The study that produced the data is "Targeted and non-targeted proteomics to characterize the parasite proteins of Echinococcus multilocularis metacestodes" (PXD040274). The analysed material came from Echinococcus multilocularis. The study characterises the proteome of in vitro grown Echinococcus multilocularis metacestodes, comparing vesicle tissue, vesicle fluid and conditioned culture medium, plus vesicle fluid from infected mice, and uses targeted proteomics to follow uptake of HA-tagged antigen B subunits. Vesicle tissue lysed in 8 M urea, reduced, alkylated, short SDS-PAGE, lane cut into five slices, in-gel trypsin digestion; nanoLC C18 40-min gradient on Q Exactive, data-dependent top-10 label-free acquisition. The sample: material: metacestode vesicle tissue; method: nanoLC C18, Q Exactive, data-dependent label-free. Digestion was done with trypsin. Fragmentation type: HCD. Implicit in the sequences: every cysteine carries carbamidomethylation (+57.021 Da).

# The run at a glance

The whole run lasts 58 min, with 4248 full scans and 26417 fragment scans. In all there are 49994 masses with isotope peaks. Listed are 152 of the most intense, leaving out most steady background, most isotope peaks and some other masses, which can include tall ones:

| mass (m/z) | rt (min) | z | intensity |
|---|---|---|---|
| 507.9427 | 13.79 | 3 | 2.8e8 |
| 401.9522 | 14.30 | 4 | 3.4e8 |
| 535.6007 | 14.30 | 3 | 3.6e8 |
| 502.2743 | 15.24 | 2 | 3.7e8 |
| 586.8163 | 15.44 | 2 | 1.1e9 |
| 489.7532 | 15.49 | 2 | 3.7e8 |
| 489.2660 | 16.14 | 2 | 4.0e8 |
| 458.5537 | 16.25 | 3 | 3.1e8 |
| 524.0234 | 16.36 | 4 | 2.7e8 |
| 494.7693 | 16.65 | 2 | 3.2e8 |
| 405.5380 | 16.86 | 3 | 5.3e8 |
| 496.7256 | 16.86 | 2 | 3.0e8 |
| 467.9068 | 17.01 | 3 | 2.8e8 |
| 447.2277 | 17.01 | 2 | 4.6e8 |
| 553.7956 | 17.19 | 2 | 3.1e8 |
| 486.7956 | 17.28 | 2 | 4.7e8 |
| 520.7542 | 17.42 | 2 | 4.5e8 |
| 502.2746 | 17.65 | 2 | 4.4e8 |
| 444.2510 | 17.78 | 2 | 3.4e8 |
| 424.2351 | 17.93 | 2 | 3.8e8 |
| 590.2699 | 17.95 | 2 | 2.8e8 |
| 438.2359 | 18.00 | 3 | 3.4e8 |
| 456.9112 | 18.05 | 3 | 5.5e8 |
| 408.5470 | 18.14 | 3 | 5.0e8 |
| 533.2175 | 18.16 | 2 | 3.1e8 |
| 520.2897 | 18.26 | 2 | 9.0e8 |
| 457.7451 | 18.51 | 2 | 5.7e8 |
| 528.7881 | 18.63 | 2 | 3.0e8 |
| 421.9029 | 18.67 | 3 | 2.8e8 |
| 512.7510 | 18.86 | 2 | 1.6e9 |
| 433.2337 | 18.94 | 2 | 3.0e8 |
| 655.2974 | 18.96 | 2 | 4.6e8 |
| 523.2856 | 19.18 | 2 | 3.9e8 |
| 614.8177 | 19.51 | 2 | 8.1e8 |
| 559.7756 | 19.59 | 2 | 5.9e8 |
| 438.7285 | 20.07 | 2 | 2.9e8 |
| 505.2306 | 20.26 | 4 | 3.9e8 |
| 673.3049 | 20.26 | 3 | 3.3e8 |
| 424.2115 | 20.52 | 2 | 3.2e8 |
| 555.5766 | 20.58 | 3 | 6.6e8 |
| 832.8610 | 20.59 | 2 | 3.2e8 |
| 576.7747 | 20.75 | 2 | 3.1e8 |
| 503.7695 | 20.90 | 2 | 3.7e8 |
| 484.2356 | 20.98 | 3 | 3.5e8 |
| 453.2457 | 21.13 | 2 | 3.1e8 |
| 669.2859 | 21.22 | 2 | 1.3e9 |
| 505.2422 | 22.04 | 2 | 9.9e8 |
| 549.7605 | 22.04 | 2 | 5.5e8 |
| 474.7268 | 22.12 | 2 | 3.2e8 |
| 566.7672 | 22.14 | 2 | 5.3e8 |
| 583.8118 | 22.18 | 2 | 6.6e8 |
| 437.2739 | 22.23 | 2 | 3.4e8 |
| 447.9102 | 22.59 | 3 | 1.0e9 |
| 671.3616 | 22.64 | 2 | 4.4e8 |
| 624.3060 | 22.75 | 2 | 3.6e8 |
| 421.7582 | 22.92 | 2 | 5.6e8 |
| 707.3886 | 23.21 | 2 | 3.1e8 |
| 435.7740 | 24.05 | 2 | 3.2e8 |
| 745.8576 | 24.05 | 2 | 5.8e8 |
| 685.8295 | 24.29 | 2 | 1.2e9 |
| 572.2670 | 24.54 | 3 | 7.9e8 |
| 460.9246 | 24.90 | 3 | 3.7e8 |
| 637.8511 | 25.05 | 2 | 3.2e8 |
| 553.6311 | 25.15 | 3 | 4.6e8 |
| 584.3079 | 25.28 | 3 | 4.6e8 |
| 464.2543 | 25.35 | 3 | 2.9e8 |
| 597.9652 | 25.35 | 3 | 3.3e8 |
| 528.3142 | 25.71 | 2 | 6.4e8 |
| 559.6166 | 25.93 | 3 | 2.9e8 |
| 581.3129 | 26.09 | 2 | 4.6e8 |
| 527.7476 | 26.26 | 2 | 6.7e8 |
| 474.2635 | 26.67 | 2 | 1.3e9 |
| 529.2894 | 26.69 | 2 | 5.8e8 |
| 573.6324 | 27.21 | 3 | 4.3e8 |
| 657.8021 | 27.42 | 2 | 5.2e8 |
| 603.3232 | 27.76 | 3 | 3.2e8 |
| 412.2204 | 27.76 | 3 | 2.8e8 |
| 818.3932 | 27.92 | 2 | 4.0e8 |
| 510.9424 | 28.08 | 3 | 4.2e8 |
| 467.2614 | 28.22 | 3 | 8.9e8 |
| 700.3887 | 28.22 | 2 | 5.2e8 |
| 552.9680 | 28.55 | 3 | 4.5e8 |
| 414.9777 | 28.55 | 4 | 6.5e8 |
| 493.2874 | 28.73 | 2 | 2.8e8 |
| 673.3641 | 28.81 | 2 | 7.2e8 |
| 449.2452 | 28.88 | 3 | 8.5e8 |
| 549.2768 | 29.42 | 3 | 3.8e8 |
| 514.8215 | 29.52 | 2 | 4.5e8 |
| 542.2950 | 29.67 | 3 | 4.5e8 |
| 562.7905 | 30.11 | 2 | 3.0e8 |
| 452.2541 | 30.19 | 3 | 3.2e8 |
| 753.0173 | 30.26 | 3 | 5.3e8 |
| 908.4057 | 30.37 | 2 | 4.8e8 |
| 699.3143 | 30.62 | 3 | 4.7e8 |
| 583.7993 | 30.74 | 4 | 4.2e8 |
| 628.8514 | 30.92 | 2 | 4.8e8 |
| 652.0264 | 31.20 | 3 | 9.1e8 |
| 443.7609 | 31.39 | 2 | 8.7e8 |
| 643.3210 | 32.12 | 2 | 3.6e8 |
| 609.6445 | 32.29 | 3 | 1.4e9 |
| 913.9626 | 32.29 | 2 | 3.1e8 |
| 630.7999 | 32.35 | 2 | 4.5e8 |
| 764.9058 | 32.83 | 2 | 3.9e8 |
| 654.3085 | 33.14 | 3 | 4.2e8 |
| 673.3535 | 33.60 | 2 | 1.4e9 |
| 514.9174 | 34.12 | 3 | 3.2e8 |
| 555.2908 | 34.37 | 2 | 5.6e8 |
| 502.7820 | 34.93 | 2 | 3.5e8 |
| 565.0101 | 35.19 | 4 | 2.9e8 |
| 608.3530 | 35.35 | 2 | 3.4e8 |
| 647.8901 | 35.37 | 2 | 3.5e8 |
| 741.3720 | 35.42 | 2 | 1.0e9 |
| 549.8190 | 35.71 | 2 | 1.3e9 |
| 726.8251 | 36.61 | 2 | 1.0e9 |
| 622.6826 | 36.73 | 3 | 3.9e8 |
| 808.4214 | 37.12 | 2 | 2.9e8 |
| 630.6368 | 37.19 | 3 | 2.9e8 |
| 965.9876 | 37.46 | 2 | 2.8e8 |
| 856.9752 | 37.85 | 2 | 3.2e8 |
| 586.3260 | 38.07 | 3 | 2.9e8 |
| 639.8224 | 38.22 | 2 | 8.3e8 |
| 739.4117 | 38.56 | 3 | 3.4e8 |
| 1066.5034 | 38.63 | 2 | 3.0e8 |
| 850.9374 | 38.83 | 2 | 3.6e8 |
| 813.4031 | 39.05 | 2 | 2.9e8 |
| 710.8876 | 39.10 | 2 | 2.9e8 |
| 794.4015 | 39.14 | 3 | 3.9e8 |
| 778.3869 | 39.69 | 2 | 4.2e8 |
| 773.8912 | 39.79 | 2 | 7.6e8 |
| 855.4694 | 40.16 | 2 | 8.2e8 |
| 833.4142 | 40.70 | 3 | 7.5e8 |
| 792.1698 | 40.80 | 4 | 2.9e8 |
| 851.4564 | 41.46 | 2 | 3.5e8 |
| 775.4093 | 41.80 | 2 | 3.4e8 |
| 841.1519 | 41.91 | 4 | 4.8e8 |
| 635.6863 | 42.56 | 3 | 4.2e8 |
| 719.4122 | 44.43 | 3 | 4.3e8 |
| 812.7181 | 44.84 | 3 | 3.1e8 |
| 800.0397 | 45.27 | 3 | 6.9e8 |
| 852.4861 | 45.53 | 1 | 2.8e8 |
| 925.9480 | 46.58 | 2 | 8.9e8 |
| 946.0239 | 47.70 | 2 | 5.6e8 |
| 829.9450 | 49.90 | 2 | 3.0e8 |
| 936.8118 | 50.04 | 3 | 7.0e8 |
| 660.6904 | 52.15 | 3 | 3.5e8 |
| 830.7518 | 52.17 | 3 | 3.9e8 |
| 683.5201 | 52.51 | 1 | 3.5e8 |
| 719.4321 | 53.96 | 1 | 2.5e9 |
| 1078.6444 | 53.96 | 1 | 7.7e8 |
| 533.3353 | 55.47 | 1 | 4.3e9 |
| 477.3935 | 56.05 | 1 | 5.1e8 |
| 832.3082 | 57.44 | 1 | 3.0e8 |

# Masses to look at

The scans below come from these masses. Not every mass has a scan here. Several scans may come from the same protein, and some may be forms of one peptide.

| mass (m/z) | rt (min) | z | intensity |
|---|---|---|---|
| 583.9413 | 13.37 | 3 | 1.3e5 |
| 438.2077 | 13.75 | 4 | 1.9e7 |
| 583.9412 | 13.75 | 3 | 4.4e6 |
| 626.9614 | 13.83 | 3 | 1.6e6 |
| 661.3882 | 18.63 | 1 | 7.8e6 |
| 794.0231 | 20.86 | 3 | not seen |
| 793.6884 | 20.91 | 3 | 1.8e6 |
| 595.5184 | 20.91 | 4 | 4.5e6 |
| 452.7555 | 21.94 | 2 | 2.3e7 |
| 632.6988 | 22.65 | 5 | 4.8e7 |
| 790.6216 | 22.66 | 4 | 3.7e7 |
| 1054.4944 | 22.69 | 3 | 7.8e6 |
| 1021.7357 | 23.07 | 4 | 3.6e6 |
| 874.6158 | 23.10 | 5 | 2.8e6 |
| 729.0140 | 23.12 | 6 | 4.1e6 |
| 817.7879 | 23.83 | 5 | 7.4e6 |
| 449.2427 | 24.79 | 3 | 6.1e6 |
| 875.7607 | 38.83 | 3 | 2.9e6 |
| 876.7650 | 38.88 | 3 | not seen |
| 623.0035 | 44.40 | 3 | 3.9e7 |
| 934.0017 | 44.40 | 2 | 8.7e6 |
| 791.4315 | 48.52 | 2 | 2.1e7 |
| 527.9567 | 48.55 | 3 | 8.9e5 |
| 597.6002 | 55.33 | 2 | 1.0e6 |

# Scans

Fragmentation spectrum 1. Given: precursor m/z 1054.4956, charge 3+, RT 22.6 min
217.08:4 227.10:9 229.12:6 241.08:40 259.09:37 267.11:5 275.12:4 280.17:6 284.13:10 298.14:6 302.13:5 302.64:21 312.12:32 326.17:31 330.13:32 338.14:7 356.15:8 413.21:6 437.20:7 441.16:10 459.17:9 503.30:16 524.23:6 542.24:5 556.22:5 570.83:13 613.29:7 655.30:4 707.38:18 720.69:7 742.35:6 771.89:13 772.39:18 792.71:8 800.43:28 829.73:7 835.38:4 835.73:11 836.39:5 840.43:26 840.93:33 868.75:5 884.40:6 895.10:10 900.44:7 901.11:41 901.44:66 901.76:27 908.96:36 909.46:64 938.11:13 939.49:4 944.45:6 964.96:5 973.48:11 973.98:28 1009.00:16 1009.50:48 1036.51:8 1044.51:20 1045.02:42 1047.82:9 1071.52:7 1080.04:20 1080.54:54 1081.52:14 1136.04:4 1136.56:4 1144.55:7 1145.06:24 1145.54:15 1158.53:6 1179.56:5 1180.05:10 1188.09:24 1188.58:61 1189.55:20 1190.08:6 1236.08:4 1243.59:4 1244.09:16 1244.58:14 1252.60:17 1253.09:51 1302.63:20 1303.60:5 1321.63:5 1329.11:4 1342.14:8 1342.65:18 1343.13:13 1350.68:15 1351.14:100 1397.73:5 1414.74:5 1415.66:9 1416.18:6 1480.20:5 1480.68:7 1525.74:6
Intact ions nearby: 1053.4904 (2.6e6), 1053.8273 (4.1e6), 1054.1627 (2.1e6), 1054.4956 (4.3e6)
Proposed peptide: EAEEPVESEAAAEHHESGEAIRPAEVTQR with an M+3 precursor, probability 0.95
Source protein: Expressed conserved protein (EmuJ_000412500, A0A068Y422)
Labelled peaks: {"internal-PAE": 298.14, "a3": 302.13, "b3-H2O": 312.12, "internal-EPV": 326.17, "b3": 330.13, "internal-EEP-H2O": 338.14, "internal-EEP": 356.15, "internal-PVES": 413.21, "b4-H2O": 441.16, "b4": 459.17, "y4": 503.30, "internal-PVESE": 542.24, "b5": 556.22, "y10++": 570.83, "internal-PVESEA": 613.29, "b6": 655.30, "y13++": 707.38, "y14++": 771.89, "y14++ 13C": 772.39, "y7": 800.43, "y15++": 840.43, "y15++ 13C": 840.93, "y16-NH3++": 900.44, "y16++": 908.96, "y16++ 13C": 909.46, "y8-NH3": 939.49, "y17-NH3++": 964.96, "y17++": 973.48, "y17++ 13C": 973.98, "y18++": 1009.00, "y18++ 13C": 1009.50, "y19++": 1044.51, "y19++ 13C": 1045.02, "prec-NH3+++": 1047.82, "y20-NH3++": 1071.52, "y20++": 1080.04, "y20++ 13C": 1080.54, "y21-NH3++": 1136.04, "y21++": 1144.55, "y21++ 13C": 1145.06, "y22-NH3++": 1179.56, "y22-NH3++ 13C": 1180.05, "y22++": 1188.09, "y23-H2O++": 1243.59, "y23-NH3++": 1244.09, "y23++": 1252.60, "y25-NH3++": 1342.14, "y25-NH3++ 13C": 1342.65, "y25++": 1350.68, "y14-NH3": 1525.74}

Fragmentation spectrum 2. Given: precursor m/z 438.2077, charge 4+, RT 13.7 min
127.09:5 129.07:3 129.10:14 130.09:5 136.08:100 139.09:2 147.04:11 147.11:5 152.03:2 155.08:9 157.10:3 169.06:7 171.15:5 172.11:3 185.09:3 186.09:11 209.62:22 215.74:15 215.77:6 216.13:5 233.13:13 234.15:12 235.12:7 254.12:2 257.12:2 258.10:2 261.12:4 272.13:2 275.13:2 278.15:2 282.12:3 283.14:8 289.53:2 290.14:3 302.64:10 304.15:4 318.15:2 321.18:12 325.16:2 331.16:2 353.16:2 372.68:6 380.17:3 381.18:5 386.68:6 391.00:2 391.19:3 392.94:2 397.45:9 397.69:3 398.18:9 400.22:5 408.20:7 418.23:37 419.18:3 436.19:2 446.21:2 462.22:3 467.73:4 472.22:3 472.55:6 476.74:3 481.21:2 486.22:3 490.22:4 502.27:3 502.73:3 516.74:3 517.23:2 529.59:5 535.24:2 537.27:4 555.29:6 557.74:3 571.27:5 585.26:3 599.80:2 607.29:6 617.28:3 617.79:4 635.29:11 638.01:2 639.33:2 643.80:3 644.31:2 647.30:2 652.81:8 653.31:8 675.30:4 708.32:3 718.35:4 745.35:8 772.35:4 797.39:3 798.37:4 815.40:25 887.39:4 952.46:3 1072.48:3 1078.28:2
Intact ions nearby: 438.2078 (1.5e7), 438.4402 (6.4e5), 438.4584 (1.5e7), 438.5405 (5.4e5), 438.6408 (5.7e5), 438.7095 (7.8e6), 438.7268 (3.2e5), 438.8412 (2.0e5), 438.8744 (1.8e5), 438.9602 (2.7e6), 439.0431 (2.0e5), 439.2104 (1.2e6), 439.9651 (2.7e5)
Proposed peptide: YPGQASGHHPYHPSSK, probability 0.99
Source protein: Expressed conserved protein (EmuJ_000412500, A0A068Y422)
Labelled peaks: {"internal-PG-CO": 127.09, "y1-H2O": 129.10, "y1-NH3": 130.09, "Imm-Y": 136.08, "y1": 147.11, "internal-PG": 155.08, "internal-PS-CO": 157.10, "internal-PS": 185.09, "internal-GQ": 186.09, "y4++": 209.62, "y2-H2O": 216.13, "a2": 233.13, "y2": 234.15, "internal-HP": 235.12, "internal-GQA": 257.12, "b2": 261.12, "internal-PSS": 272.13, "internal-HH": 275.13, "y5++": 278.15, "internal-SGH": 282.12, "internal-PGQ": 283.14, "y3-NH3": 304.15, "y3": 321.18, "internal-ASGH": 353.16, "internal-HPY": 398.18, "y4-H2O": 400.22, "y7++": 408.20, "y4": 418.23, "internal-SGHH": 419.18, "b4": 446.21, "y8-H2O++": 467.73, "y8++": 476.74, "b10++": 516.74, "y15+++": 529.59, "b15+++": 535.24, "y5-H2O": 537.27, "y5": 555.29, "y11++": 617.28, "y12-H2O++": 643.80, "y12-NH3++": 644.31, "y12++": 652.81, "y12++ 13C": 653.31, "y13-NH3++": 708.32, "y6": 718.35, "y14++": 745.35, "y7-H2O": 797.39, "b8": 798.37, "y7": 815.40, "y8": 952.46, "y9-NH3": 1072.48}

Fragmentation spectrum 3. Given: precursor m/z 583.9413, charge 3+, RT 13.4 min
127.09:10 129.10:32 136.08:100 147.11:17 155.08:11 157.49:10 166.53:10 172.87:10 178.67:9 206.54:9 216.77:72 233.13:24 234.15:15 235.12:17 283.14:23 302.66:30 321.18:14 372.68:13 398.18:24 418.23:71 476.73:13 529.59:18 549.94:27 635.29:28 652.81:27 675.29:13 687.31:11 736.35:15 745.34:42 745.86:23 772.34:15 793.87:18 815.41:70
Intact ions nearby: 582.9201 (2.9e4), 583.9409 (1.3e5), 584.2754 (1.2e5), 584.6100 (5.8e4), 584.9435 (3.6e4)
The same neutral mass as scan 2, in a different charge state and at about the same time. Recurring here: scan 2's y2, y3, y4, y7, y8++, y12++, y14++ and y15+++.
Proposed peptide: YPGQASGHHPYHPSSK, probability 0.99
Source protein: Expressed conserved protein (EmuJ_000412500, A0A068Y422)
Labelled peaks: {"internal-PG-CO": 127.09, "y1-H2O": 129.10, "Imm-Y": 136.08, "y1": 147.11, "internal-PG": 155.08, "a2": 233.13, "y2": 234.15, "internal-HP": 235.12, "internal-PGQ": 283.14, "y3": 321.18, "internal-HPY": 398.18, "y4": 418.23, "y8++": 476.73, "y15+++": 529.59, "y12++": 652.81, "y14-H2O++": 736.35, "y14++": 745.34, "y15++": 793.87, "y7": 815.41}

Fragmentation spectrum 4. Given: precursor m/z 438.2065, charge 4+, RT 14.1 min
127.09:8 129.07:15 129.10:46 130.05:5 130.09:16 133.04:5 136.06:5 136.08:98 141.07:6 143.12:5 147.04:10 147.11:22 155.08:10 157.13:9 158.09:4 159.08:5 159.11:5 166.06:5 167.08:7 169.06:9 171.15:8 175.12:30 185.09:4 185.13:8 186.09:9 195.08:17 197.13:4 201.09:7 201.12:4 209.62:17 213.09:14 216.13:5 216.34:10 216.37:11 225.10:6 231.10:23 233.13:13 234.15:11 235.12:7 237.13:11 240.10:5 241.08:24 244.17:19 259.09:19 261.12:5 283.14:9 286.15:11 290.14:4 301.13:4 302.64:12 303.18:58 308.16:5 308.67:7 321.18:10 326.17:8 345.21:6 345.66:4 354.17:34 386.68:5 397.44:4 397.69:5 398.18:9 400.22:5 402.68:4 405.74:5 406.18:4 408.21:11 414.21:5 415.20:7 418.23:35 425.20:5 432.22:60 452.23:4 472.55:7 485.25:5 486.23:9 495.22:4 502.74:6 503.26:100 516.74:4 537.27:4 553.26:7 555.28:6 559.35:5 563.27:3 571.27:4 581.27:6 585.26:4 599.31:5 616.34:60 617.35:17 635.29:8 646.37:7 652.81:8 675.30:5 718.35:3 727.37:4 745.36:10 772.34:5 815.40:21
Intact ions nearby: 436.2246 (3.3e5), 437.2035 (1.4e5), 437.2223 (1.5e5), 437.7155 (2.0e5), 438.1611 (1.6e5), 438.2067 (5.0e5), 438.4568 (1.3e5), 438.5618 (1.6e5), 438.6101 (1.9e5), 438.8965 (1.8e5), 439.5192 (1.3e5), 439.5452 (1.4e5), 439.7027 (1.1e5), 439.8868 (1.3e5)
Same precursor as scan 2 and at about the same time. Shared peaks include that scan's y4, y4++, y5, y6, y7, y7++, y12++ and y14++.
Proposed peptide: YPGQASGHHPYHPSSK, probability 0.99
Source protein: Expressed conserved protein (EmuJ_000412500, A0A068Y422)
Labelled peaks: {"y1-H2O": 129.10, "y1-NH3": 130.09, "Imm-Y": 136.08, "y1": 147.11, "y4++": 209.62, "y2-H2O": 216.13, "a2": 233.13, "y2": 234.15, "b2": 261.12, "internal-PGQ": 283.14, "y3": 321.18, "y15++++": 397.44, "y15++++ 13C": 397.69, "internal-HPY": 398.18, "y4-H2O": 400.22, "y7++": 408.21, "y4": 418.23, "b10++": 516.74, "y5-H2O": 537.27, "y5": 555.28, "y12++": 652.81, "y6": 718.35, "y14++": 745.36, "y7": 815.40}

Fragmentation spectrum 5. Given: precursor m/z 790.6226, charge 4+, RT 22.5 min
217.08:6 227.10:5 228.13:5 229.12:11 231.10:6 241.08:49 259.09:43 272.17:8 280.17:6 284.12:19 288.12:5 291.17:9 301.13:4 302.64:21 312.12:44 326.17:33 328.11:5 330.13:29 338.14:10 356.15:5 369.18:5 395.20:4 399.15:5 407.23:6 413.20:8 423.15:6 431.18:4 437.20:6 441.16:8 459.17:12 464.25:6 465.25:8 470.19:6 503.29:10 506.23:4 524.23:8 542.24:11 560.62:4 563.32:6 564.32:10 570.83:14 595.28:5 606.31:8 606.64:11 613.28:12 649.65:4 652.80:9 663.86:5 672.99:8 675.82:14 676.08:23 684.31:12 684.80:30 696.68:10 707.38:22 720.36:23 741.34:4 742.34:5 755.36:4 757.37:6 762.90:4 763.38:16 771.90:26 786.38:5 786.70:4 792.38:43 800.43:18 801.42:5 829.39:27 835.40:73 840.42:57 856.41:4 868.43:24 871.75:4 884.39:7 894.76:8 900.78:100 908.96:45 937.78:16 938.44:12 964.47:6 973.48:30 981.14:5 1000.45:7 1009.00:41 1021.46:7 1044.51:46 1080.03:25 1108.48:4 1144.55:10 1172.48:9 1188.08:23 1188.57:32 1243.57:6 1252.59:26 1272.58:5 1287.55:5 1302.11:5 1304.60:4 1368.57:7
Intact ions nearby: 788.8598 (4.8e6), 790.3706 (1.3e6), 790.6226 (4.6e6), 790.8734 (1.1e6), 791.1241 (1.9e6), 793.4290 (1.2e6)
Proposed peptide: EAEEPVESEAAAEHHESGEAIRPAEVTQR with an M+1 precursor, probability 0.98
Source protein: Expressed conserved protein (EmuJ_000412500, A0A068Y422)
Labelled peaks: {"internal-ES": 217.08, "internal-EP": 227.10, "internal-VE": 229.12, "internal-EE-CO": 231.10, "internal-EE-H2O": 241.08, "internal-EE": 259.09, "internal-SEA": 288.12, "b3-H2O": 312.12, "internal-EPV": 326.17, "b3": 330.13, "internal-EEP-H2O": 338.14, "internal-EEP": 356.15, "internal-PVES": 413.20, "a4": 431.18, "b4-H2O": 441.16, "b4": 459.17, "y4": 503.29, "internal-PVESE": 542.24, "y15+++": 560.62, "y10++": 570.83, "y16+++": 606.31, "y16+++ 13C": 606.64, "internal-PVESEA": 613.28, "y12++": 663.86, "y18+++": 672.99, "y19+++": 696.68, "y13++": 707.38, "y20+++": 720.36, "y14-H2O++": 762.90, "y21+++": 763.38, "y14++": 771.90, "y22+++": 792.38, "y7": 800.43, "y23+++": 835.40, "y15++": 840.42, "y24+++": 868.43, "y25+++": 900.78, "y16++": 908.96, "y17-H2O++": 964.47, "y17++": 973.48, "y18++": 1009.00, "y19++": 1044.51, "y20++": 1080.03, "y21++": 1144.55, "y22++": 1188.08, "y23-H2O++": 1243.57, "y23++": 1252.59, "y24++": 1302.11}

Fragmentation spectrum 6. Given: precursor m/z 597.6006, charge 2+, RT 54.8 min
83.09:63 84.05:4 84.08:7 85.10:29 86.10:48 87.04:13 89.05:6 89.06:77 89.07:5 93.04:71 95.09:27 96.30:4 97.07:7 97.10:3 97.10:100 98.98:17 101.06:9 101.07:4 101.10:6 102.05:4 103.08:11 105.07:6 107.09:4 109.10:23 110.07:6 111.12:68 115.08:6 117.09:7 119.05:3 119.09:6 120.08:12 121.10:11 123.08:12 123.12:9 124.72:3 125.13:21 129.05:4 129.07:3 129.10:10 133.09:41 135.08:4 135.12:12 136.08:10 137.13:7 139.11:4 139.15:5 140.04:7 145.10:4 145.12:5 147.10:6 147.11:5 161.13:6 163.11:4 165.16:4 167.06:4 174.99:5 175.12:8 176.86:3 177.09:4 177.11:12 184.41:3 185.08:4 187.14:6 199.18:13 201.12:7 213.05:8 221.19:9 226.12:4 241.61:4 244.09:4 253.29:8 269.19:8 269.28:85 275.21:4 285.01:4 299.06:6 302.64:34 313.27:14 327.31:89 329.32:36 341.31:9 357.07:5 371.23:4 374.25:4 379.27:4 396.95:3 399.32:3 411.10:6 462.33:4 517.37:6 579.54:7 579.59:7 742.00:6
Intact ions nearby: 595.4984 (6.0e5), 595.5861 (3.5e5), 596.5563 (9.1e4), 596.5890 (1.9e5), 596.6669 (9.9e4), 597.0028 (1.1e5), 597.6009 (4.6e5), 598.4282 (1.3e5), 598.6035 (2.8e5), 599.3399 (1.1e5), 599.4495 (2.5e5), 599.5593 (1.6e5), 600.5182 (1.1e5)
Proposed peptide: no peptide assigned

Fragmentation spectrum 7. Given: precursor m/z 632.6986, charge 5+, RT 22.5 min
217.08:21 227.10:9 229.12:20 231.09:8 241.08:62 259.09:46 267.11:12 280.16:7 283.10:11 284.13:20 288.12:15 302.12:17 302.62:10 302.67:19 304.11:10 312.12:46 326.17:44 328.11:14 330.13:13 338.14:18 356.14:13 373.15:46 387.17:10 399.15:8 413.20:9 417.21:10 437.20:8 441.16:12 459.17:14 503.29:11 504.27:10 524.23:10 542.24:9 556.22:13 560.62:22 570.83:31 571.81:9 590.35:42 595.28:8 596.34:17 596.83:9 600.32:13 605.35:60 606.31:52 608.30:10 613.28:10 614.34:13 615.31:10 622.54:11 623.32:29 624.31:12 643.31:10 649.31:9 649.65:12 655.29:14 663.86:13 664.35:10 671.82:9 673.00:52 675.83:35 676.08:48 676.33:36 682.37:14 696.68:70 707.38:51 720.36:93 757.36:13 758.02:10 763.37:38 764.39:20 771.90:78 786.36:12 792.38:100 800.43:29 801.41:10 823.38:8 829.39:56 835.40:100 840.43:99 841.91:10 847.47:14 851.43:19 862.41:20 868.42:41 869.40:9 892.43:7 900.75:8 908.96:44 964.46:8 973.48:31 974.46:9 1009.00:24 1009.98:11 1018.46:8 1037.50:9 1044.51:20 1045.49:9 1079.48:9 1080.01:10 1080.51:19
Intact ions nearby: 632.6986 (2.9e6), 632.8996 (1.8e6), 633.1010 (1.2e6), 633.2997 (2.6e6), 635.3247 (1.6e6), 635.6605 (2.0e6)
Proposed peptide: EAEEPVESEAAAEHHESGEAIRPAEVTQR with an M+1 precursor, probability 0.98
Source protein: Expressed conserved protein (EmuJ_000412500, A0A068Y422)
Labelled peaks: {"internal-ES": 217.08, "internal-EP": 227.10, "internal-VE": 229.12, "internal-EE-H2O": 241.08, "internal-EE": 259.09, "internal-EH": 267.11, "internal-SEA": 288.12, "b3-H2O": 312.12, "internal-EPV": 326.17, "b3": 330.13, "internal-EEP": 356.14, "b4-H2O": 441.16, "b4": 459.17, "b5": 556.22, "y15+++": 560.62, "y10++": 570.83, "y16+++": 606.31, "y5-NH3": 615.31, "b6": 655.29, "y12++": 663.86, "y18+++": 673.00, "y19+++": 696.68, "y13++": 707.38, "y20+++": 720.36, "y21+++": 763.37, "y14++": 771.90, "y22+++": 792.38, "y7": 800.43, "y23+++": 835.40, "y15++": 840.43, "y24+++": 868.42, "y16++": 908.96, "y17-H2O++": 964.46, "y17++": 973.48, "y18++": 1009.00, "y19++": 1044.51}

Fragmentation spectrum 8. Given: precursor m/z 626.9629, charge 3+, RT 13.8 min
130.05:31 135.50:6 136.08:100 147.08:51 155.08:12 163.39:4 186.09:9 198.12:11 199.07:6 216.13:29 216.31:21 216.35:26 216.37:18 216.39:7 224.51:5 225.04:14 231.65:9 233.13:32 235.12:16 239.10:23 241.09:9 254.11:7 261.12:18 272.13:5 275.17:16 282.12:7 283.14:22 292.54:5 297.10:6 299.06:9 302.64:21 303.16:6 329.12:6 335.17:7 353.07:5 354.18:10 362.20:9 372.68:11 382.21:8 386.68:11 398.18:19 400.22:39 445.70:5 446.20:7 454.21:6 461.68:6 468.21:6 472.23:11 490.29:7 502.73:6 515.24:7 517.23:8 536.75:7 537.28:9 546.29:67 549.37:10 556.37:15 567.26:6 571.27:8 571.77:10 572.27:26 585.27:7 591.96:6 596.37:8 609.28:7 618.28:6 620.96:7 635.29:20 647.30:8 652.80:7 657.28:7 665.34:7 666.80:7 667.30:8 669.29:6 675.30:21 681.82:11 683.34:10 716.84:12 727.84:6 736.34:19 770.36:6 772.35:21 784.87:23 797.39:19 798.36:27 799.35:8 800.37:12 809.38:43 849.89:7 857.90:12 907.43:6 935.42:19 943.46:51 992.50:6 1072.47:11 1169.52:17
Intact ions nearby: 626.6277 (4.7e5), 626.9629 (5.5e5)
Proposed peptide: YPGQASGHHPYHPSSKQ with an M+1 precursor, probability 0.99
Source protein: Expressed conserved protein (EmuJ_000412500, A0A068Y422)
Labelled peaks: {"y1-NH3": 130.05, "Imm-Y": 136.08, "y1": 147.08, "internal-PG": 155.08, "internal-GQ": 186.09, "internal-SK-H2O": 198.12, "internal-SK": 216.13, "a2": 233.13, "internal-HP": 235.12, "internal-PSS-H2O": 254.11, "b2": 261.12, "internal-PSS": 272.13, "y2": 275.17, "internal-SGH": 282.12, "internal-PGQ": 283.14, "internal-SSK": 303.16, "internal-PGQA": 354.18, "y3": 362.20, "internal-HPY": 398.18, "internal-PSSK": 400.22, "b4": 446.20, "b9++": 468.21, "y8++": 472.23, "b5": 517.23, "y5": 546.29, "y16+++": 572.27, "y10++": 609.28, "prec-NH3+++": 620.96, "y6-H2O": 665.34, "b12++": 666.80, "b12++ 13C": 667.30, "y6": 683.34, "y13++": 716.84, "a8": 770.36, "y14-NH3++": 772.35, "b8": 798.36, "y15-H2O++": 800.37, "y15++": 809.38, "y16++": 857.90, "b9": 935.42, "y8": 943.46}

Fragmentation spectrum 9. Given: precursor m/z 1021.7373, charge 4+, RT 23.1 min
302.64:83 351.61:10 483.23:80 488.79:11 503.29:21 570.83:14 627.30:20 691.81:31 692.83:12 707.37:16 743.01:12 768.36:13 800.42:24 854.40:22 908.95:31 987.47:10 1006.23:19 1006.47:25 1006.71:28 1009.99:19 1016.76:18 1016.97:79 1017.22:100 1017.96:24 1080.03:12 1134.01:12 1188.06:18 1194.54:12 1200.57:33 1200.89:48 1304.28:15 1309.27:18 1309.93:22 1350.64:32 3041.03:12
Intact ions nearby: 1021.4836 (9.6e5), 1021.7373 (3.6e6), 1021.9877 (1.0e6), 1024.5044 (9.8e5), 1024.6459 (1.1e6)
Proposed peptide: RPNDVGEREAEEPVESEAAAEHHESGEAIRPAEVTQR with an M+2 precursor, probability 0.90
Source protein: Expressed conserved protein (EmuJ_000412500, A0A068Y422)
Labelled peaks: {"b4": 483.23, "y4": 503.29, "y10++": 570.83, "b11++": 627.30, "b12++": 691.81, "y13++": 707.37, "b7": 768.36, "y7": 800.42, "b15++": 854.40, "y16++": 908.95, "prec-NH3++++": 1016.97, "prec-NH3++++ 13C": 1017.22, "y20++": 1080.03, "y22++": 1188.06, "y33+++": 1200.57, "y36+++": 1309.27, "y25++": 1350.64}

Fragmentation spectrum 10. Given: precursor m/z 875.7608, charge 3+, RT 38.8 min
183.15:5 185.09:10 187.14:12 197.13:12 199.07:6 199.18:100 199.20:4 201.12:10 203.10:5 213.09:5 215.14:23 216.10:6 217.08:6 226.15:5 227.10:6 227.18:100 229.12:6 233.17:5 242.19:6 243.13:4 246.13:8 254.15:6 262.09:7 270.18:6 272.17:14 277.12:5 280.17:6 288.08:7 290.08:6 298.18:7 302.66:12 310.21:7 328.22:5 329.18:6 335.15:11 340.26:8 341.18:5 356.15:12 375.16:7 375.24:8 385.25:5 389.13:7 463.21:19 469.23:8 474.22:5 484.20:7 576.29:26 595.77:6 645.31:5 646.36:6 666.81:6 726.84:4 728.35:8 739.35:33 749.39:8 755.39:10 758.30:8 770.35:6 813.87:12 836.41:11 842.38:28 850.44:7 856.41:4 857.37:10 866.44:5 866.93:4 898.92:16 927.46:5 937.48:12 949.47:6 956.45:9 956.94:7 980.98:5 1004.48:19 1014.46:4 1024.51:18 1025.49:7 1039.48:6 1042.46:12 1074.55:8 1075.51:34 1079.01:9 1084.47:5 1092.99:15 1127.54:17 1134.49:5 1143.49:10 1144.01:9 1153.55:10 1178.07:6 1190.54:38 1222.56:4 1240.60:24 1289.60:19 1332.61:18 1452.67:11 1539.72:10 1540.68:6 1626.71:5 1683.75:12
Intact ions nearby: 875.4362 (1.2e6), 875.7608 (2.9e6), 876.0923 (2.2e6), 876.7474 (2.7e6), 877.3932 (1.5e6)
Proposed peptide: LLITTGDDLGSSYVDAQHYLQCR, probability 0.99
Source protein: Ferric chelate reductase (EmuJ_000487700, A0A068XYT4)
Labelled peaks: {"internal-TT-H2O": 185.09, "internal-IT-CO": 187.14, "internal-IT-H2O": 197.13, "a2": 199.18, "internal-DL-CO": 201.12, "internal-TT": 203.10, "internal-IT": 215.14, "b2": 227.18, "internal-DL": 229.12, "internal-GDD": 288.08, "internal-LIT-H2O": 310.21, "internal-LIT": 328.22, "y2": 335.15, "b3": 340.26, "internal-TGDD": 389.13, "y3": 463.21, "y4": 576.29, "y9++": 595.77, "y10++": 645.31, "y11++": 726.84, "y5": 739.35, "y12++": 770.35, "y13++": 813.87, "y14++": 842.38, "y15++": 898.92, "y16++": 956.45, "y7": 1004.48, "b19++": 1025.49, "y18++": 1042.46, "y8": 1075.51, "y19-NH3++": 1084.47, "y19++": 1092.99, "y20-H2O++": 1134.49, "y20++": 1143.49, "y9": 1190.54, "y10": 1289.60, "y11": 1452.67, "y12": 1539.72, "y13": 1626.71, "y14": 1683.75}

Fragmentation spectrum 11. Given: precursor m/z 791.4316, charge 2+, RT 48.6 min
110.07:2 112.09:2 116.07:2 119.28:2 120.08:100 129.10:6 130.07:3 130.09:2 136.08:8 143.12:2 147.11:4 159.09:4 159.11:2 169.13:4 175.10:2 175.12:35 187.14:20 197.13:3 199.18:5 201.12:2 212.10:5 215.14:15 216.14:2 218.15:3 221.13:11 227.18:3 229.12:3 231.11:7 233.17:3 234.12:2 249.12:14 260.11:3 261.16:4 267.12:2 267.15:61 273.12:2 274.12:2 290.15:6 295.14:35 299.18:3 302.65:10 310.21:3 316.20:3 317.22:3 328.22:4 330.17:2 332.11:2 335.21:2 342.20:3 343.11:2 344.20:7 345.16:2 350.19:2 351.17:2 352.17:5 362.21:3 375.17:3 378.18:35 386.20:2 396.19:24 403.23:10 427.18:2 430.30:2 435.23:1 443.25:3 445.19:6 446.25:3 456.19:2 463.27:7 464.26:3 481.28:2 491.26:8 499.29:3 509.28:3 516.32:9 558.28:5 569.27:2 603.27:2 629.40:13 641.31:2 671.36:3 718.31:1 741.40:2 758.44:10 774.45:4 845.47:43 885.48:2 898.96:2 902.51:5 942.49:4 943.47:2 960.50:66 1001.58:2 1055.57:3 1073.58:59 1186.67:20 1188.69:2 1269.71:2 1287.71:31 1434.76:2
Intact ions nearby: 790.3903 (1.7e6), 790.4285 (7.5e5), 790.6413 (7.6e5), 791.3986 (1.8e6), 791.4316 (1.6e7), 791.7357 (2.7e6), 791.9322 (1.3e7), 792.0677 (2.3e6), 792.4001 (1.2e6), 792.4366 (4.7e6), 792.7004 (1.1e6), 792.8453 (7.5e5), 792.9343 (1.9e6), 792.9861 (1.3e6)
Proposed peptide: FFTLLDSELLLDR, probability 0.99
Source protein: Expressed conserved protein (EmuJ_000412500, A0A068Y422)
Labelled peaks: {"Imm-R-NH3": 112.09, "Imm-F": 120.08, "y1": 175.12, "internal-TL-CO": 187.14, "internal-TL-H2O": 197.13, "internal-LL-CO": 199.18, "internal-LD-CO": 201.12, "internal-TL": 215.14, "internal-TL 13C": 216.14, "internal-FT-CO": 221.13, "internal-LL": 227.18, "internal-LD": 229.12, "internal-FT-H2O": 231.11, "internal-FT": 249.12, "a2": 267.15, "y2-NH3": 273.12, "y2": 290.15, "b2": 295.14, "internal-TLL-H2O": 310.21, "internal-TLL": 328.22, "internal-SEL": 330.17, "internal-DSE": 332.11, "internal-LLD": 342.20, "internal-FTL-H2O": 344.20, "internal-FTL": 362.21, "b3-H2O": 378.18, "y3-NH3": 386.20, "b3": 396.19, "y3": 403.23, "internal-TLLD": 443.25, "internal-LDSE": 445.19, "a4": 481.28, "b4-H2O": 491.26, "y4-NH3": 499.29, "b4": 509.28, "y4": 516.32, "y5": 629.40, "y6": 758.44, "y7": 845.47, "y8-H2O": 942.49, "y8-NH3": 943.47, "y8": 960.50, "y9-H2O": 1055.57, "y9": 1073.58, "y10": 1186.67, "y11-H2O": 1269.71, "y11": 1287.71}

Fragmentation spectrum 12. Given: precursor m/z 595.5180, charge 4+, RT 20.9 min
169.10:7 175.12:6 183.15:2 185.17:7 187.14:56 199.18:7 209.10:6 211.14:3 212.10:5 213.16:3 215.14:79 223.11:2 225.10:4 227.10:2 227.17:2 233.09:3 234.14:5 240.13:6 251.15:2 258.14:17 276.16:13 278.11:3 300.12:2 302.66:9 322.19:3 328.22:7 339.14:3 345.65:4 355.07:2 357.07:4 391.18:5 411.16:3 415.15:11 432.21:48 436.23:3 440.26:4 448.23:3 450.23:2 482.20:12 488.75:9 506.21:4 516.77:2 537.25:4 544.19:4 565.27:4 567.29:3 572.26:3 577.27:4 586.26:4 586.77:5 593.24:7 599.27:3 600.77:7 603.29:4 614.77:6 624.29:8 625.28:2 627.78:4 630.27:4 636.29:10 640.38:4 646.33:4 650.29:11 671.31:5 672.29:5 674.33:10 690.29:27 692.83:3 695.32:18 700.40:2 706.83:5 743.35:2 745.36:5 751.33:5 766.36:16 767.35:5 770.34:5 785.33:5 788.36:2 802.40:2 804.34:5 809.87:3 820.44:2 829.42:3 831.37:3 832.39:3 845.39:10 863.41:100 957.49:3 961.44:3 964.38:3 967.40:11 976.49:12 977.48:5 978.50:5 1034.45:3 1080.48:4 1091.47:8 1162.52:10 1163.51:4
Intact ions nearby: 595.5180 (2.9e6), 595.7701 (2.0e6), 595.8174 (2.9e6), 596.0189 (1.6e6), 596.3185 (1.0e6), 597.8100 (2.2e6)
Proposed peptide: AGYRPEASESNHLYNPSDDEK, probability 0.99
Source protein: Ferric chelate reductase (EmuJ_000487700, A0A068XYT4)
Labelled peaks: {"y2-H2O": 258.14, "y2": 276.16, "internal-PSD": 300.12, "internal-SNH": 339.14, "y6++": 345.65, "y3": 391.18, "internal-PSDD": 415.15, "b4": 448.23, "y4": 506.21, "internal-PSDDE": 544.19, "y5": 593.24, "y10-NH3++": 600.77, "b17+++": 625.28, "a6": 646.33, "b12++": 650.29, "y6-H2O": 672.29, "b6": 674.33, "y6": 690.29, "b13++": 706.83, "b7": 745.36, "b14++": 788.36, "y7": 804.34, "b8": 832.39, "b15++": 845.39, "b9": 961.44, "y8": 967.40, "y9": 1080.48, "b11": 1162.52}
Looks chimeric with: TLLPAASSSESK (2+, m/z 595.82): b2 215.14, y2 234.14, b3 328.22, y5 537.25, y6 624.29, y7 695.32, y8 766.36, y9 863.41, b10 957.49, y10 976.49

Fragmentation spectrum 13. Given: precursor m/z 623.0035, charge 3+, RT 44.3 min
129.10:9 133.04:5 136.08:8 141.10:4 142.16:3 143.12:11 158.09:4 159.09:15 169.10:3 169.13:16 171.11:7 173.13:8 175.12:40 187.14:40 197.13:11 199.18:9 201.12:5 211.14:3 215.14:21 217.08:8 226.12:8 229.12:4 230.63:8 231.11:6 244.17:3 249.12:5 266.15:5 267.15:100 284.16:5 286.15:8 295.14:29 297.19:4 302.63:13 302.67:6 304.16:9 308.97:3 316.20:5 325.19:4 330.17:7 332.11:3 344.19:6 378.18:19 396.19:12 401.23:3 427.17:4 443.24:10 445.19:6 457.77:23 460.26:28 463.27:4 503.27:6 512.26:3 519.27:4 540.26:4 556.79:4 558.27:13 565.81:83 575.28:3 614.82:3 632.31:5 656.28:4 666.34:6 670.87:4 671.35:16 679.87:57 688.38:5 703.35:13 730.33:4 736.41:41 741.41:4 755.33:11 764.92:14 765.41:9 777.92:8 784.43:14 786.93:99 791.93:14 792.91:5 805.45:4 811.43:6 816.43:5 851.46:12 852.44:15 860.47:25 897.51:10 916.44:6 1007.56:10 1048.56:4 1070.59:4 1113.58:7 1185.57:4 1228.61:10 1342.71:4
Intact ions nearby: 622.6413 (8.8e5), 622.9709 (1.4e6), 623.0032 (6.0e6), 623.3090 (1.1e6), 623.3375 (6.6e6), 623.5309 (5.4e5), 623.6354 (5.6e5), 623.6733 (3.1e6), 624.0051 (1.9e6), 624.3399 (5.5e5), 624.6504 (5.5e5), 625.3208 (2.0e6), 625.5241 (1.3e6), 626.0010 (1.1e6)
Against scan 11, the neutral mass is about 285.14 Da heavier. Shared peaks include scan 11's b2, b3 and y1. Moved by the same mass: scan 11's y3 to 688.38 (y5 here).
Proposed peptide: FFTLLDSELLLDRER, probability 0.99
Source protein: Expressed conserved protein (EmuJ_000412500, A0A068Y422)
Labelled peaks: {"y1-NH3": 158.09, "y1": 175.12, "internal-TL-CO": 187.14, "internal-TL-H2O": 197.13, "internal-LD-CO": 201.12, "internal-TL": 215.14, "internal-SE": 217.08, "internal-LD": 229.12, "y3++": 230.63, "internal-FT-H2O": 231.11, "internal-FT": 249.12, "a2": 267.15, "y2-H2O": 286.15, "b2": 295.14, "y2": 304.16, "internal-SEL": 330.17, "internal-DSE": 332.11, "b3-H2O": 378.18, "b3": 396.19, "y6++": 401.23, "internal-LDSE": 445.19, "y7++": 457.77, "y3": 460.26, "y4-NH3": 558.27, "y9++": 565.81, "y11-H2O++": 670.87, "y5-NH3": 671.35, "y11++": 679.87, "y5": 688.38, "y12++": 736.41, "y13-H2O++": 777.92, "y6-NH3": 784.43, "y13++": 786.93, "y14-H2O++": 851.46, "y14++": 860.47, "y7-NH3": 897.51, "y9-NH3": 1113.58, "y10-NH3": 1228.61}

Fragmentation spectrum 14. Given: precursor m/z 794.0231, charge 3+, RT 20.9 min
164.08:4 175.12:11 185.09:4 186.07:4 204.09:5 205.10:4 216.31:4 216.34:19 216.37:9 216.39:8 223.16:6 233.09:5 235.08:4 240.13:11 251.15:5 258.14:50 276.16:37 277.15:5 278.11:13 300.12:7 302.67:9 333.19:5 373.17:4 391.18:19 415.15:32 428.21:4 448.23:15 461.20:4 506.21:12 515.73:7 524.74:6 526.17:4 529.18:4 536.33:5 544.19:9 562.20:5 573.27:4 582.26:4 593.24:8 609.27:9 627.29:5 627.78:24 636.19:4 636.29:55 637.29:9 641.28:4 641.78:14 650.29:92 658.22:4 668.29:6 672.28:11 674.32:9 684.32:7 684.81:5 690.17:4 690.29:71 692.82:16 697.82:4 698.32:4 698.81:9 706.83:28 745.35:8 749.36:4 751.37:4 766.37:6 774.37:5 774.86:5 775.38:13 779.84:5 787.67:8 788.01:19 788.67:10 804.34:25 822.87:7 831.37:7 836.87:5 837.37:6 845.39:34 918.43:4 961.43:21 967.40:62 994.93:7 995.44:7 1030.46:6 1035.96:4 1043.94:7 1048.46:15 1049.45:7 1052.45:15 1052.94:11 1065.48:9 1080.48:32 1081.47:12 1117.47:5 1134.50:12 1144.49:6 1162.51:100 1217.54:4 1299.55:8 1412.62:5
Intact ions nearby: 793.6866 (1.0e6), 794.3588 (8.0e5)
Proposed peptide: AGYRPEASESNHLYNPSDDEK with an M+1 precursor, probability 0.99
Source protein: Ferric chelate reductase (EmuJ_000487700, A0A068XYT4)
Labelled peaks: {"internal-PS": 185.09, "internal-HL-CO": 223.16, "internal-HL": 251.15, "y2-H2O": 258.14, "y2": 276.16, "internal-LY": 277.15, "internal-YN": 278.11, "internal-PSD": 300.12, "y3-H2O": 373.17, "y3": 391.18, "internal-PSDD": 415.15, "b4": 448.23, "y4": 506.21, "b10-H2O++": 515.73, "b10++": 524.74, "internal-PSDDE": 544.19, "y5": 593.24, "y10++": 609.27, "b12-H2O++": 641.28, "b12-NH3++": 641.78, "b12++": 650.29, "y6-H2O": 672.28, "b6": 674.32, "y6": 690.29, "b13-H2O++": 697.82, "b13-NH3++": 698.32, "b13++": 706.83, "b7": 745.35, "b14-NH3++": 779.84, "prec-H2O+++": 787.67, "prec-NH3+++": 788.01, "y7": 804.34, "b15-NH3++": 836.87, "b15-NH3++ 13C": 837.37, "b15++": 845.39, "b9": 961.43, "y8": 967.40, "b18++": 994.93, "b10-H2O": 1030.46, "y18-NH3++": 1035.96, "b19-NH3++": 1043.94, "b10": 1048.46, "b19++": 1052.45, "y9": 1080.48, "y19-NH3++": 1117.47, "b11-H2O": 1144.49, "b11": 1162.51, "y10": 1217.54, "b12": 1299.55}

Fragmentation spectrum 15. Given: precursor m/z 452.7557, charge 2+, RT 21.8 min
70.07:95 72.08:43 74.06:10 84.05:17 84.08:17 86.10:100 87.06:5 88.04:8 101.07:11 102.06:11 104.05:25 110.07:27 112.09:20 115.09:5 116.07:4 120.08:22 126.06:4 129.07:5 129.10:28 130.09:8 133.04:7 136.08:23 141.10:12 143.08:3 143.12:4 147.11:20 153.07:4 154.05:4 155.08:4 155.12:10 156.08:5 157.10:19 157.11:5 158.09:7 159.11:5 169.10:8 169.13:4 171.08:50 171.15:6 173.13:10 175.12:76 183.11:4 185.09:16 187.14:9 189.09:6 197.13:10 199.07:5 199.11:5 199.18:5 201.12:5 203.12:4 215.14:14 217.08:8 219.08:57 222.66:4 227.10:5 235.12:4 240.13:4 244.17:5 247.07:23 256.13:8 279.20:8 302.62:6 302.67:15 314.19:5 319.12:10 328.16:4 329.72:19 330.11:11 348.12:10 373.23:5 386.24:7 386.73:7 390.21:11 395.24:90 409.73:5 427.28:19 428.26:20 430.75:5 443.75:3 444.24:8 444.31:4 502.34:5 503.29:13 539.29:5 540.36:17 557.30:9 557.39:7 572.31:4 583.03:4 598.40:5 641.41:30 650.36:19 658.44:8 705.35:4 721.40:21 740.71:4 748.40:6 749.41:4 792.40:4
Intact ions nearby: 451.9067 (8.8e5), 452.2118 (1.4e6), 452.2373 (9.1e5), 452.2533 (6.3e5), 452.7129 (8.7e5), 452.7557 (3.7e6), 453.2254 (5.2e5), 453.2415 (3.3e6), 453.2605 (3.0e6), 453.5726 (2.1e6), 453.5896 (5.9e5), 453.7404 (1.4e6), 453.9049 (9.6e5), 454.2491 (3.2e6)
Proposed peptide: DMTLLRR, probability 0.99
Source protein: Expressed conserved protein (EmuJ_000412500, A0A068Y422)
Labelled peaks: {"Imm-T": 74.06, "Imm-L/I": 86.10, "a1": 88.04, "Imm-M": 104.05, "Imm-R-NH3": 112.09, "y1-H2O": 157.11, "y1-NH3": 158.09, "y1": 175.12, "a2": 219.08, "b2": 247.07, "y4++": 279.20, "y2-NH3": 314.19, "y5++": 329.72, "b3-H2O": 330.11, "b3": 348.12, "y6-H2O++": 386.24, "y6-NH3++": 386.73, "y6++": 395.24, "y3-NH3": 427.28, "prec-H2O++": 443.75, "prec-NH3++": 444.24, "y3": 444.31, "y4-NH3": 540.36, "y4": 557.39, "y5-NH3": 641.41, "y5": 658.44}

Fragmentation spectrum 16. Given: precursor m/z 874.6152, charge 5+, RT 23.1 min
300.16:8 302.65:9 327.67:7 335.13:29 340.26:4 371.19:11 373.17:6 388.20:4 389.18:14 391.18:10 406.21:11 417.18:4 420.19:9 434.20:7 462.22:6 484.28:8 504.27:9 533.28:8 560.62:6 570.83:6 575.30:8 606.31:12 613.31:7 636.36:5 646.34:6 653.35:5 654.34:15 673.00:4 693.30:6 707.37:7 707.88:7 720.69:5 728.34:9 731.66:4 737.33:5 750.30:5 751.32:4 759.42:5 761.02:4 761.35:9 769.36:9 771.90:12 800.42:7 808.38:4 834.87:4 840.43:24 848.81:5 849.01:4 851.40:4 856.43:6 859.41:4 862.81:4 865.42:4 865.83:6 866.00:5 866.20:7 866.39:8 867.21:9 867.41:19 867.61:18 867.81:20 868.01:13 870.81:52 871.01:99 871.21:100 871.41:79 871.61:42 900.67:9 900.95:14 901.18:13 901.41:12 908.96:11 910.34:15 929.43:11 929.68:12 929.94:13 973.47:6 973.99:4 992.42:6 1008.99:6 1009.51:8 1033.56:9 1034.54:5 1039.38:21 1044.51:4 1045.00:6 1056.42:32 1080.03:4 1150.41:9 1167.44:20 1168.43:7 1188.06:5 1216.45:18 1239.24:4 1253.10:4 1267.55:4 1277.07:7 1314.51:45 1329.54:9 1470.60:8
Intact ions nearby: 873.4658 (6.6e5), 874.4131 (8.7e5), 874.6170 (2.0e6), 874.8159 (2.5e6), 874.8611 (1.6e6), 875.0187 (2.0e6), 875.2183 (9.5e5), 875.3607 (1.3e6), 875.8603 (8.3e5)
Proposed peptide: ERRPN(deam)DVGEREAEEPVESEAAAEHHESGEAIRPAEVTQR with an M+1 precursor, probability 0.90
Source protein: Expressed conserved protein (EmuJ_000412500, A0A068Y422)
Labelled peaks: {"internal-AEV": 300.16, "b5++": 327.67, "internal-GEAI": 371.19, "y15+++": 560.62, "y10++": 570.83, "y16+++": 606.31, "b5": 654.34, "y18+++": 673.00, "y13++": 707.37, "b19+++": 737.33, "b20+++": 761.02, "b13-H2O++": 761.35, "b6": 769.36, "y14++": 771.90, "y7": 800.42, "b22+++": 808.38, "b14++": 834.87, "y15++": 840.43, "b23+++": 851.40, "prec-H2O^5": 870.81, "prec-NH3^5": 871.01, "prec-NH3^5 13C": 871.21, "prec-NH3^5 13C2": 871.41, "prec-NH3^5 13C3": 871.61, "y16++": 908.96, "y17++": 973.47, "y18++": 1008.99, "y19++": 1044.51, "y19++ 13C": 1045.00, "y20++": 1080.03, "y22++": 1188.06, "b23-H2O++": 1267.55}

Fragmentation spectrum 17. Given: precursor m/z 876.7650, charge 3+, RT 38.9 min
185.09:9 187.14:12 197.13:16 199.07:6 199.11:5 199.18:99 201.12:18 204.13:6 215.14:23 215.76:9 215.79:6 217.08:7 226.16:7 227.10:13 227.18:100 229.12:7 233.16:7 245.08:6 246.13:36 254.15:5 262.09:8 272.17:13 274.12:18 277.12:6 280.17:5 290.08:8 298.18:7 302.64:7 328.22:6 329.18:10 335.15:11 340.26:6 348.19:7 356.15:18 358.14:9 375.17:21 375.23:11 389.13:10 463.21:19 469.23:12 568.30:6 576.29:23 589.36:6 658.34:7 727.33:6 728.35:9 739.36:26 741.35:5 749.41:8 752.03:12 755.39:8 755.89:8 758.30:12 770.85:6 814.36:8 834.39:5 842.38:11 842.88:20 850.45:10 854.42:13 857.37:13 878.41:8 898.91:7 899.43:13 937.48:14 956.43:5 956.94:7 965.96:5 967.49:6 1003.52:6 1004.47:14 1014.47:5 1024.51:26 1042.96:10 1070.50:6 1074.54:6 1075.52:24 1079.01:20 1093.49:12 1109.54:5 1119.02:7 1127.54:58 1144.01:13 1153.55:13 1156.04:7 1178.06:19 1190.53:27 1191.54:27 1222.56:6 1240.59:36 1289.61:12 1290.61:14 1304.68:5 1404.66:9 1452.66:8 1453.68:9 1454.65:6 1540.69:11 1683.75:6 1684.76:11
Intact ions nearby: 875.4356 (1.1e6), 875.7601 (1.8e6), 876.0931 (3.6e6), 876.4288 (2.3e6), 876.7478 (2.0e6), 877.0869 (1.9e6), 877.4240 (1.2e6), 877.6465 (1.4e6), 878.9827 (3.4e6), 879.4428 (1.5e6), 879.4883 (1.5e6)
Proposed peptide: LLITTGDDLGSSYVDAQHYLQCR with an M+3 precursor, probability 0.99
Source protein: Ferric chelate reductase (EmuJ_000487700, A0A068XYT4)
Labelled peaks: {"a2": 199.18, "b2": 227.18, "internal-LIT": 328.22, "y2": 335.15, "b3": 340.26, "internal-TGDD": 389.13, "y3": 463.21, "y4": 576.29, "y5": 739.36, "y14++": 842.38, "y14++ 13C": 842.88, "y15++": 898.91, "y16++": 956.43, "y16++ 13C": 956.94, "y7": 1004.47, "y8": 1075.52, "y9": 1190.53, "y21-NH3++": 1191.54, "y10": 1289.61, "y10 13C": 1290.61, "y11": 1452.66, "y14": 1683.75, "y14 13C": 1684.76}

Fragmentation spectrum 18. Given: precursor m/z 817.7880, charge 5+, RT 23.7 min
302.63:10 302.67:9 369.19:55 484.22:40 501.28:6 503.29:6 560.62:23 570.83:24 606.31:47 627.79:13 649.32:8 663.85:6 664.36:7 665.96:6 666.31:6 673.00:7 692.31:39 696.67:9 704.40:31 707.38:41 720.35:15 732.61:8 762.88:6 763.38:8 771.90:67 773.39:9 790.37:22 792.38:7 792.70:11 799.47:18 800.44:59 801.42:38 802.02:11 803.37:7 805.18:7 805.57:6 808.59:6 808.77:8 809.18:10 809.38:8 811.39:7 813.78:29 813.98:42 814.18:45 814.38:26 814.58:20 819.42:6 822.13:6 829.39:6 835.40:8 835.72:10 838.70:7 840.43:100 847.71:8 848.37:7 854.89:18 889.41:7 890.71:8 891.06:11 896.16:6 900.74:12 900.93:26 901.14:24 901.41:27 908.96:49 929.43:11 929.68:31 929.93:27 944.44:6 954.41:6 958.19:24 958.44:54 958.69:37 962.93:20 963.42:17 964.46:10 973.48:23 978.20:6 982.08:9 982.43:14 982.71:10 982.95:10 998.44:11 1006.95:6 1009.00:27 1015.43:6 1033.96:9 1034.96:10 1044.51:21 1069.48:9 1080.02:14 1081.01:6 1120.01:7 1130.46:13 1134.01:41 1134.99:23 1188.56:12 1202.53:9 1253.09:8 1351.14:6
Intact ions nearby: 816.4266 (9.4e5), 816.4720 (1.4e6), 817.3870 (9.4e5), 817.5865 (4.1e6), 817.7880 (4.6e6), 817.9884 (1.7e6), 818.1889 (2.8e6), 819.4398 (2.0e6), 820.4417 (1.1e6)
Proposed peptide: RPN(deam)DVGEREAEEPVESEAAAEHHESGEAIRPAEVTQR with an M+2 precursor, probability 0.90
Source protein: Expressed conserved protein (EmuJ_000412500, A0A068Y422)
Labelled peaks: {"b3": 369.19, "b4": 484.22, "y4": 503.29, "y15+++": 560.62, "y10++": 570.83, "y16+++": 606.31, "b11++": 627.79, "y17+++": 649.32, "y12++": 663.85, "b18+++": 665.96, "y18+++": 673.00, "b12++": 692.31, "y19+++": 696.67, "y13++": 707.38, "y20+++": 720.35, "y14-H2O++": 762.88, "y21+++": 763.38, "y14++": 771.90, "b14++": 790.37, "y22+++": 792.38, "y7": 800.44, "b22+++": 802.02, "prec-H2O^5": 813.78, "prec-NH3^5": 813.98, "prec-NH3^5 13C": 814.18, "prec-NH3^5 13C2": 814.38, "prec-NH3^5 13C3": 814.58, "y23+++": 835.40, "y15++": 840.43, "b23+++": 847.71, "b15++": 854.89, "b16-H2O++": 889.41, "b24+++": 890.71, "y16++": 908.96, "b17-NH3++": 954.41, "b17++": 962.93, "y17-H2O++": 964.46, "y17++": 973.48, "b18++": 998.44, "y18++": 1009.00, "b19++": 1033.96, "y19++": 1044.51, "b20++": 1069.48, "y20++": 1080.02, "b21++": 1134.01, "b22++": 1202.53}

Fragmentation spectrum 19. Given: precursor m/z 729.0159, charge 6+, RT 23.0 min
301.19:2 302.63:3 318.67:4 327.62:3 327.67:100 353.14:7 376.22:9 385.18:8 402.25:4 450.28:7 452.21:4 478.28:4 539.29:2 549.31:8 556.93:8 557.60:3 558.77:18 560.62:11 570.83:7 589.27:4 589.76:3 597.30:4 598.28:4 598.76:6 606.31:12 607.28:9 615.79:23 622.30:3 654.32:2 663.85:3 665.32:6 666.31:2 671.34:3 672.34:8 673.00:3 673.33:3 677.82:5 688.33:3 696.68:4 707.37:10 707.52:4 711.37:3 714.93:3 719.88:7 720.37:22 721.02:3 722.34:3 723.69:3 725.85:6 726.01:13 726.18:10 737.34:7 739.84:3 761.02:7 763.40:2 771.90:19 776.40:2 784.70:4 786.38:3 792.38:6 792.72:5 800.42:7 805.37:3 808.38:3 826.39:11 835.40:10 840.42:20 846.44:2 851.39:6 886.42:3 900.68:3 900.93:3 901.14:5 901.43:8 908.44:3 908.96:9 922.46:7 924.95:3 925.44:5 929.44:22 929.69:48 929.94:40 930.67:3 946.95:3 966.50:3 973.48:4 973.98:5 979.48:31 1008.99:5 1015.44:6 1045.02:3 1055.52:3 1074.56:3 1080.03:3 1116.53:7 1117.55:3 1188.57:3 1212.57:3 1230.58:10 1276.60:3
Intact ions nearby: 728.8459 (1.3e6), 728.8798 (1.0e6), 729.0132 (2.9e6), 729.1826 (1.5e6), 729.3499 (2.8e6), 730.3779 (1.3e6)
Proposed peptide: ERRPN(deam)DVGEREAEEPVESEAAAEHHESGEAIRPAEVTQR with an M+1 precursor, probability 0.90
Source protein: Expressed conserved protein (EmuJ_000412500, A0A068Y422)
Labelled peaks: {"b5-H2O++": 318.67, "b5++": 327.67, "b6++": 385.18, "b4": 539.29, "b14+++": 556.93, "y15+++": 560.62, "y10++": 570.83, "b15+++": 589.27, "b10-NH3++": 597.30, "y16+++": 606.31, "b16+++": 622.30, "b5": 654.32, "y12++": 663.85, "b17+++": 665.32, "y18+++": 673.00, "y19+++": 696.68, "y13++": 707.37, "y20+++": 720.37, "prec-H2O^6": 725.85, "prec-NH3^6": 726.01, "prec-NH3^6 13C": 726.18, "b19+++": 737.34, "b20+++": 761.02, "y14-NH3++": 763.40, "y14++": 771.90, "b21+++": 784.70, "y22+++": 792.38, "y7": 800.42, "b22+++": 808.38, "y23+++": 835.40, "y15++": 840.42, "b23+++": 851.39, "b8-NH3": 908.44, "y16++": 908.96, "b8": 925.44, "y17++": 973.48, "y17++ 13C": 973.98, "y18++": 1008.99, "y20++": 1080.03, "b23++": 1276.60}

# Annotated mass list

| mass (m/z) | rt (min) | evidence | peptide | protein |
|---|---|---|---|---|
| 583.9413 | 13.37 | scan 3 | YPGQASGHHPYHPSSK | Expressed conserved protein (A0A068Y422) |
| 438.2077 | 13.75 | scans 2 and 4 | YPGQASGHHPYHPSSK | Expressed conserved protein (A0A068Y422) |
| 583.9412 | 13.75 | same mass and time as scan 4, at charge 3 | YPGQASGHHPYHPSSK | Expressed conserved protein (A0A068Y422) |
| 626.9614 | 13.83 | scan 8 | YPGQASGHHPYHPSSKQ with an M+1 precursor | Expressed conserved protein (A0A068Y422) |
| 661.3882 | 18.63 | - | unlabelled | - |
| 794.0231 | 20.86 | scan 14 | AGYRPEASESNHLYNPSDDEK with an M+1 precursor | Ferric chelate reductase (A0A068XYT4) |
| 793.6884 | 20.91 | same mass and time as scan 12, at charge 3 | AGYRPEASESNHLYNPSDDEK | Ferric chelate reductase (A0A068XYT4) |
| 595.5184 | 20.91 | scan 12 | AGYRPEASESNHLYNPSDDEK | Ferric chelate reductase (A0A068XYT4) |
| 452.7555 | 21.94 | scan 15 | DMTLLRR | Expressed conserved protein (A0A068Y422) |
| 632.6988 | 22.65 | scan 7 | EAEEPVESEAAAEHHESGEAIRPAEVTQR with an M+1 precursor | Expressed conserved protein (A0A068Y422) |
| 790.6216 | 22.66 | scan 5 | EAEEPVESEAAAEHHESGEAIRPAEVTQR with an M+1 precursor | Expressed conserved protein (A0A068Y422) |
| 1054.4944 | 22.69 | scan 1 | EAEEPVESEAAAEHHESGEAIRPAEVTQR with an M+3 precursor | Expressed conserved protein (A0A068Y422) |
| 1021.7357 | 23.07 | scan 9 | RPNDVGEREAEEPVESEAAAEHHESGEAIRPAEVTQR with an M+2 precursor | Expressed conserved protein (A0A068Y422) |
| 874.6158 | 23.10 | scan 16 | ERRPN(deam)DVGEREAEEPVESEAAAEHHESGEAIRPAEVTQR with an M+1 precursor | Expressed conserved protein (A0A068Y422) |
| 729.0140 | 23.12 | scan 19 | ERRPN(deam)DVGEREAEEPVESEAAAEHHESGEAIRPAEVTQR with an M+1 precursor | Expressed conserved protein (A0A068Y422) |
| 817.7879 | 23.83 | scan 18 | RPN(deam)DVGEREAEEPVESEAAAEHHESGEAIRPAEVTQR with an M+2 precursor | Expressed conserved protein (A0A068Y422) |
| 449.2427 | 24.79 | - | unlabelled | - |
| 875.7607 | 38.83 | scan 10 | LLITTGDDLGSSYVDAQHYLQCR | Ferric chelate reductase (A0A068XYT4) |
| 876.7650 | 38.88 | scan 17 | LLITTGDDLGSSYVDAQHYLQCR with an M+3 precursor | Ferric chelate reductase (A0A068XYT4) |
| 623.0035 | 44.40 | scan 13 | FFTLLDSELLLDRER | Expressed conserved protein (A0A068Y422) |
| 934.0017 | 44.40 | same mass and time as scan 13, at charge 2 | FFTLLDSELLLDRER | Expressed conserved protein (A0A068Y422) |
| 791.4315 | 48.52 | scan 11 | FFTLLDSELLLDR | Expressed conserved protein (A0A068Y422) |
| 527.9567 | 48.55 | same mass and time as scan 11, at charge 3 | FFTLLDSELLLDR | Expressed conserved protein (A0A068Y422) |
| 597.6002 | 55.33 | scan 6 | unlabelled | - |

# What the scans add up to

- Scans 1, 2, 3, 4, 5, 7, 8, 9, 11, 13, 15, 16, 18 and 19: 8 peptides of Expressed conserved protein (EmuJ_000412500, A0A068Y422). These scans cover residues 21-79 and 108-124 of its 124 residues.
- Scans 10, 12, 14 and 17: 2 peptides of Ferric chelate reductase (EmuJ_000487700, A0A068XYT4). These scans cover residues 105-148 of its 484 residues.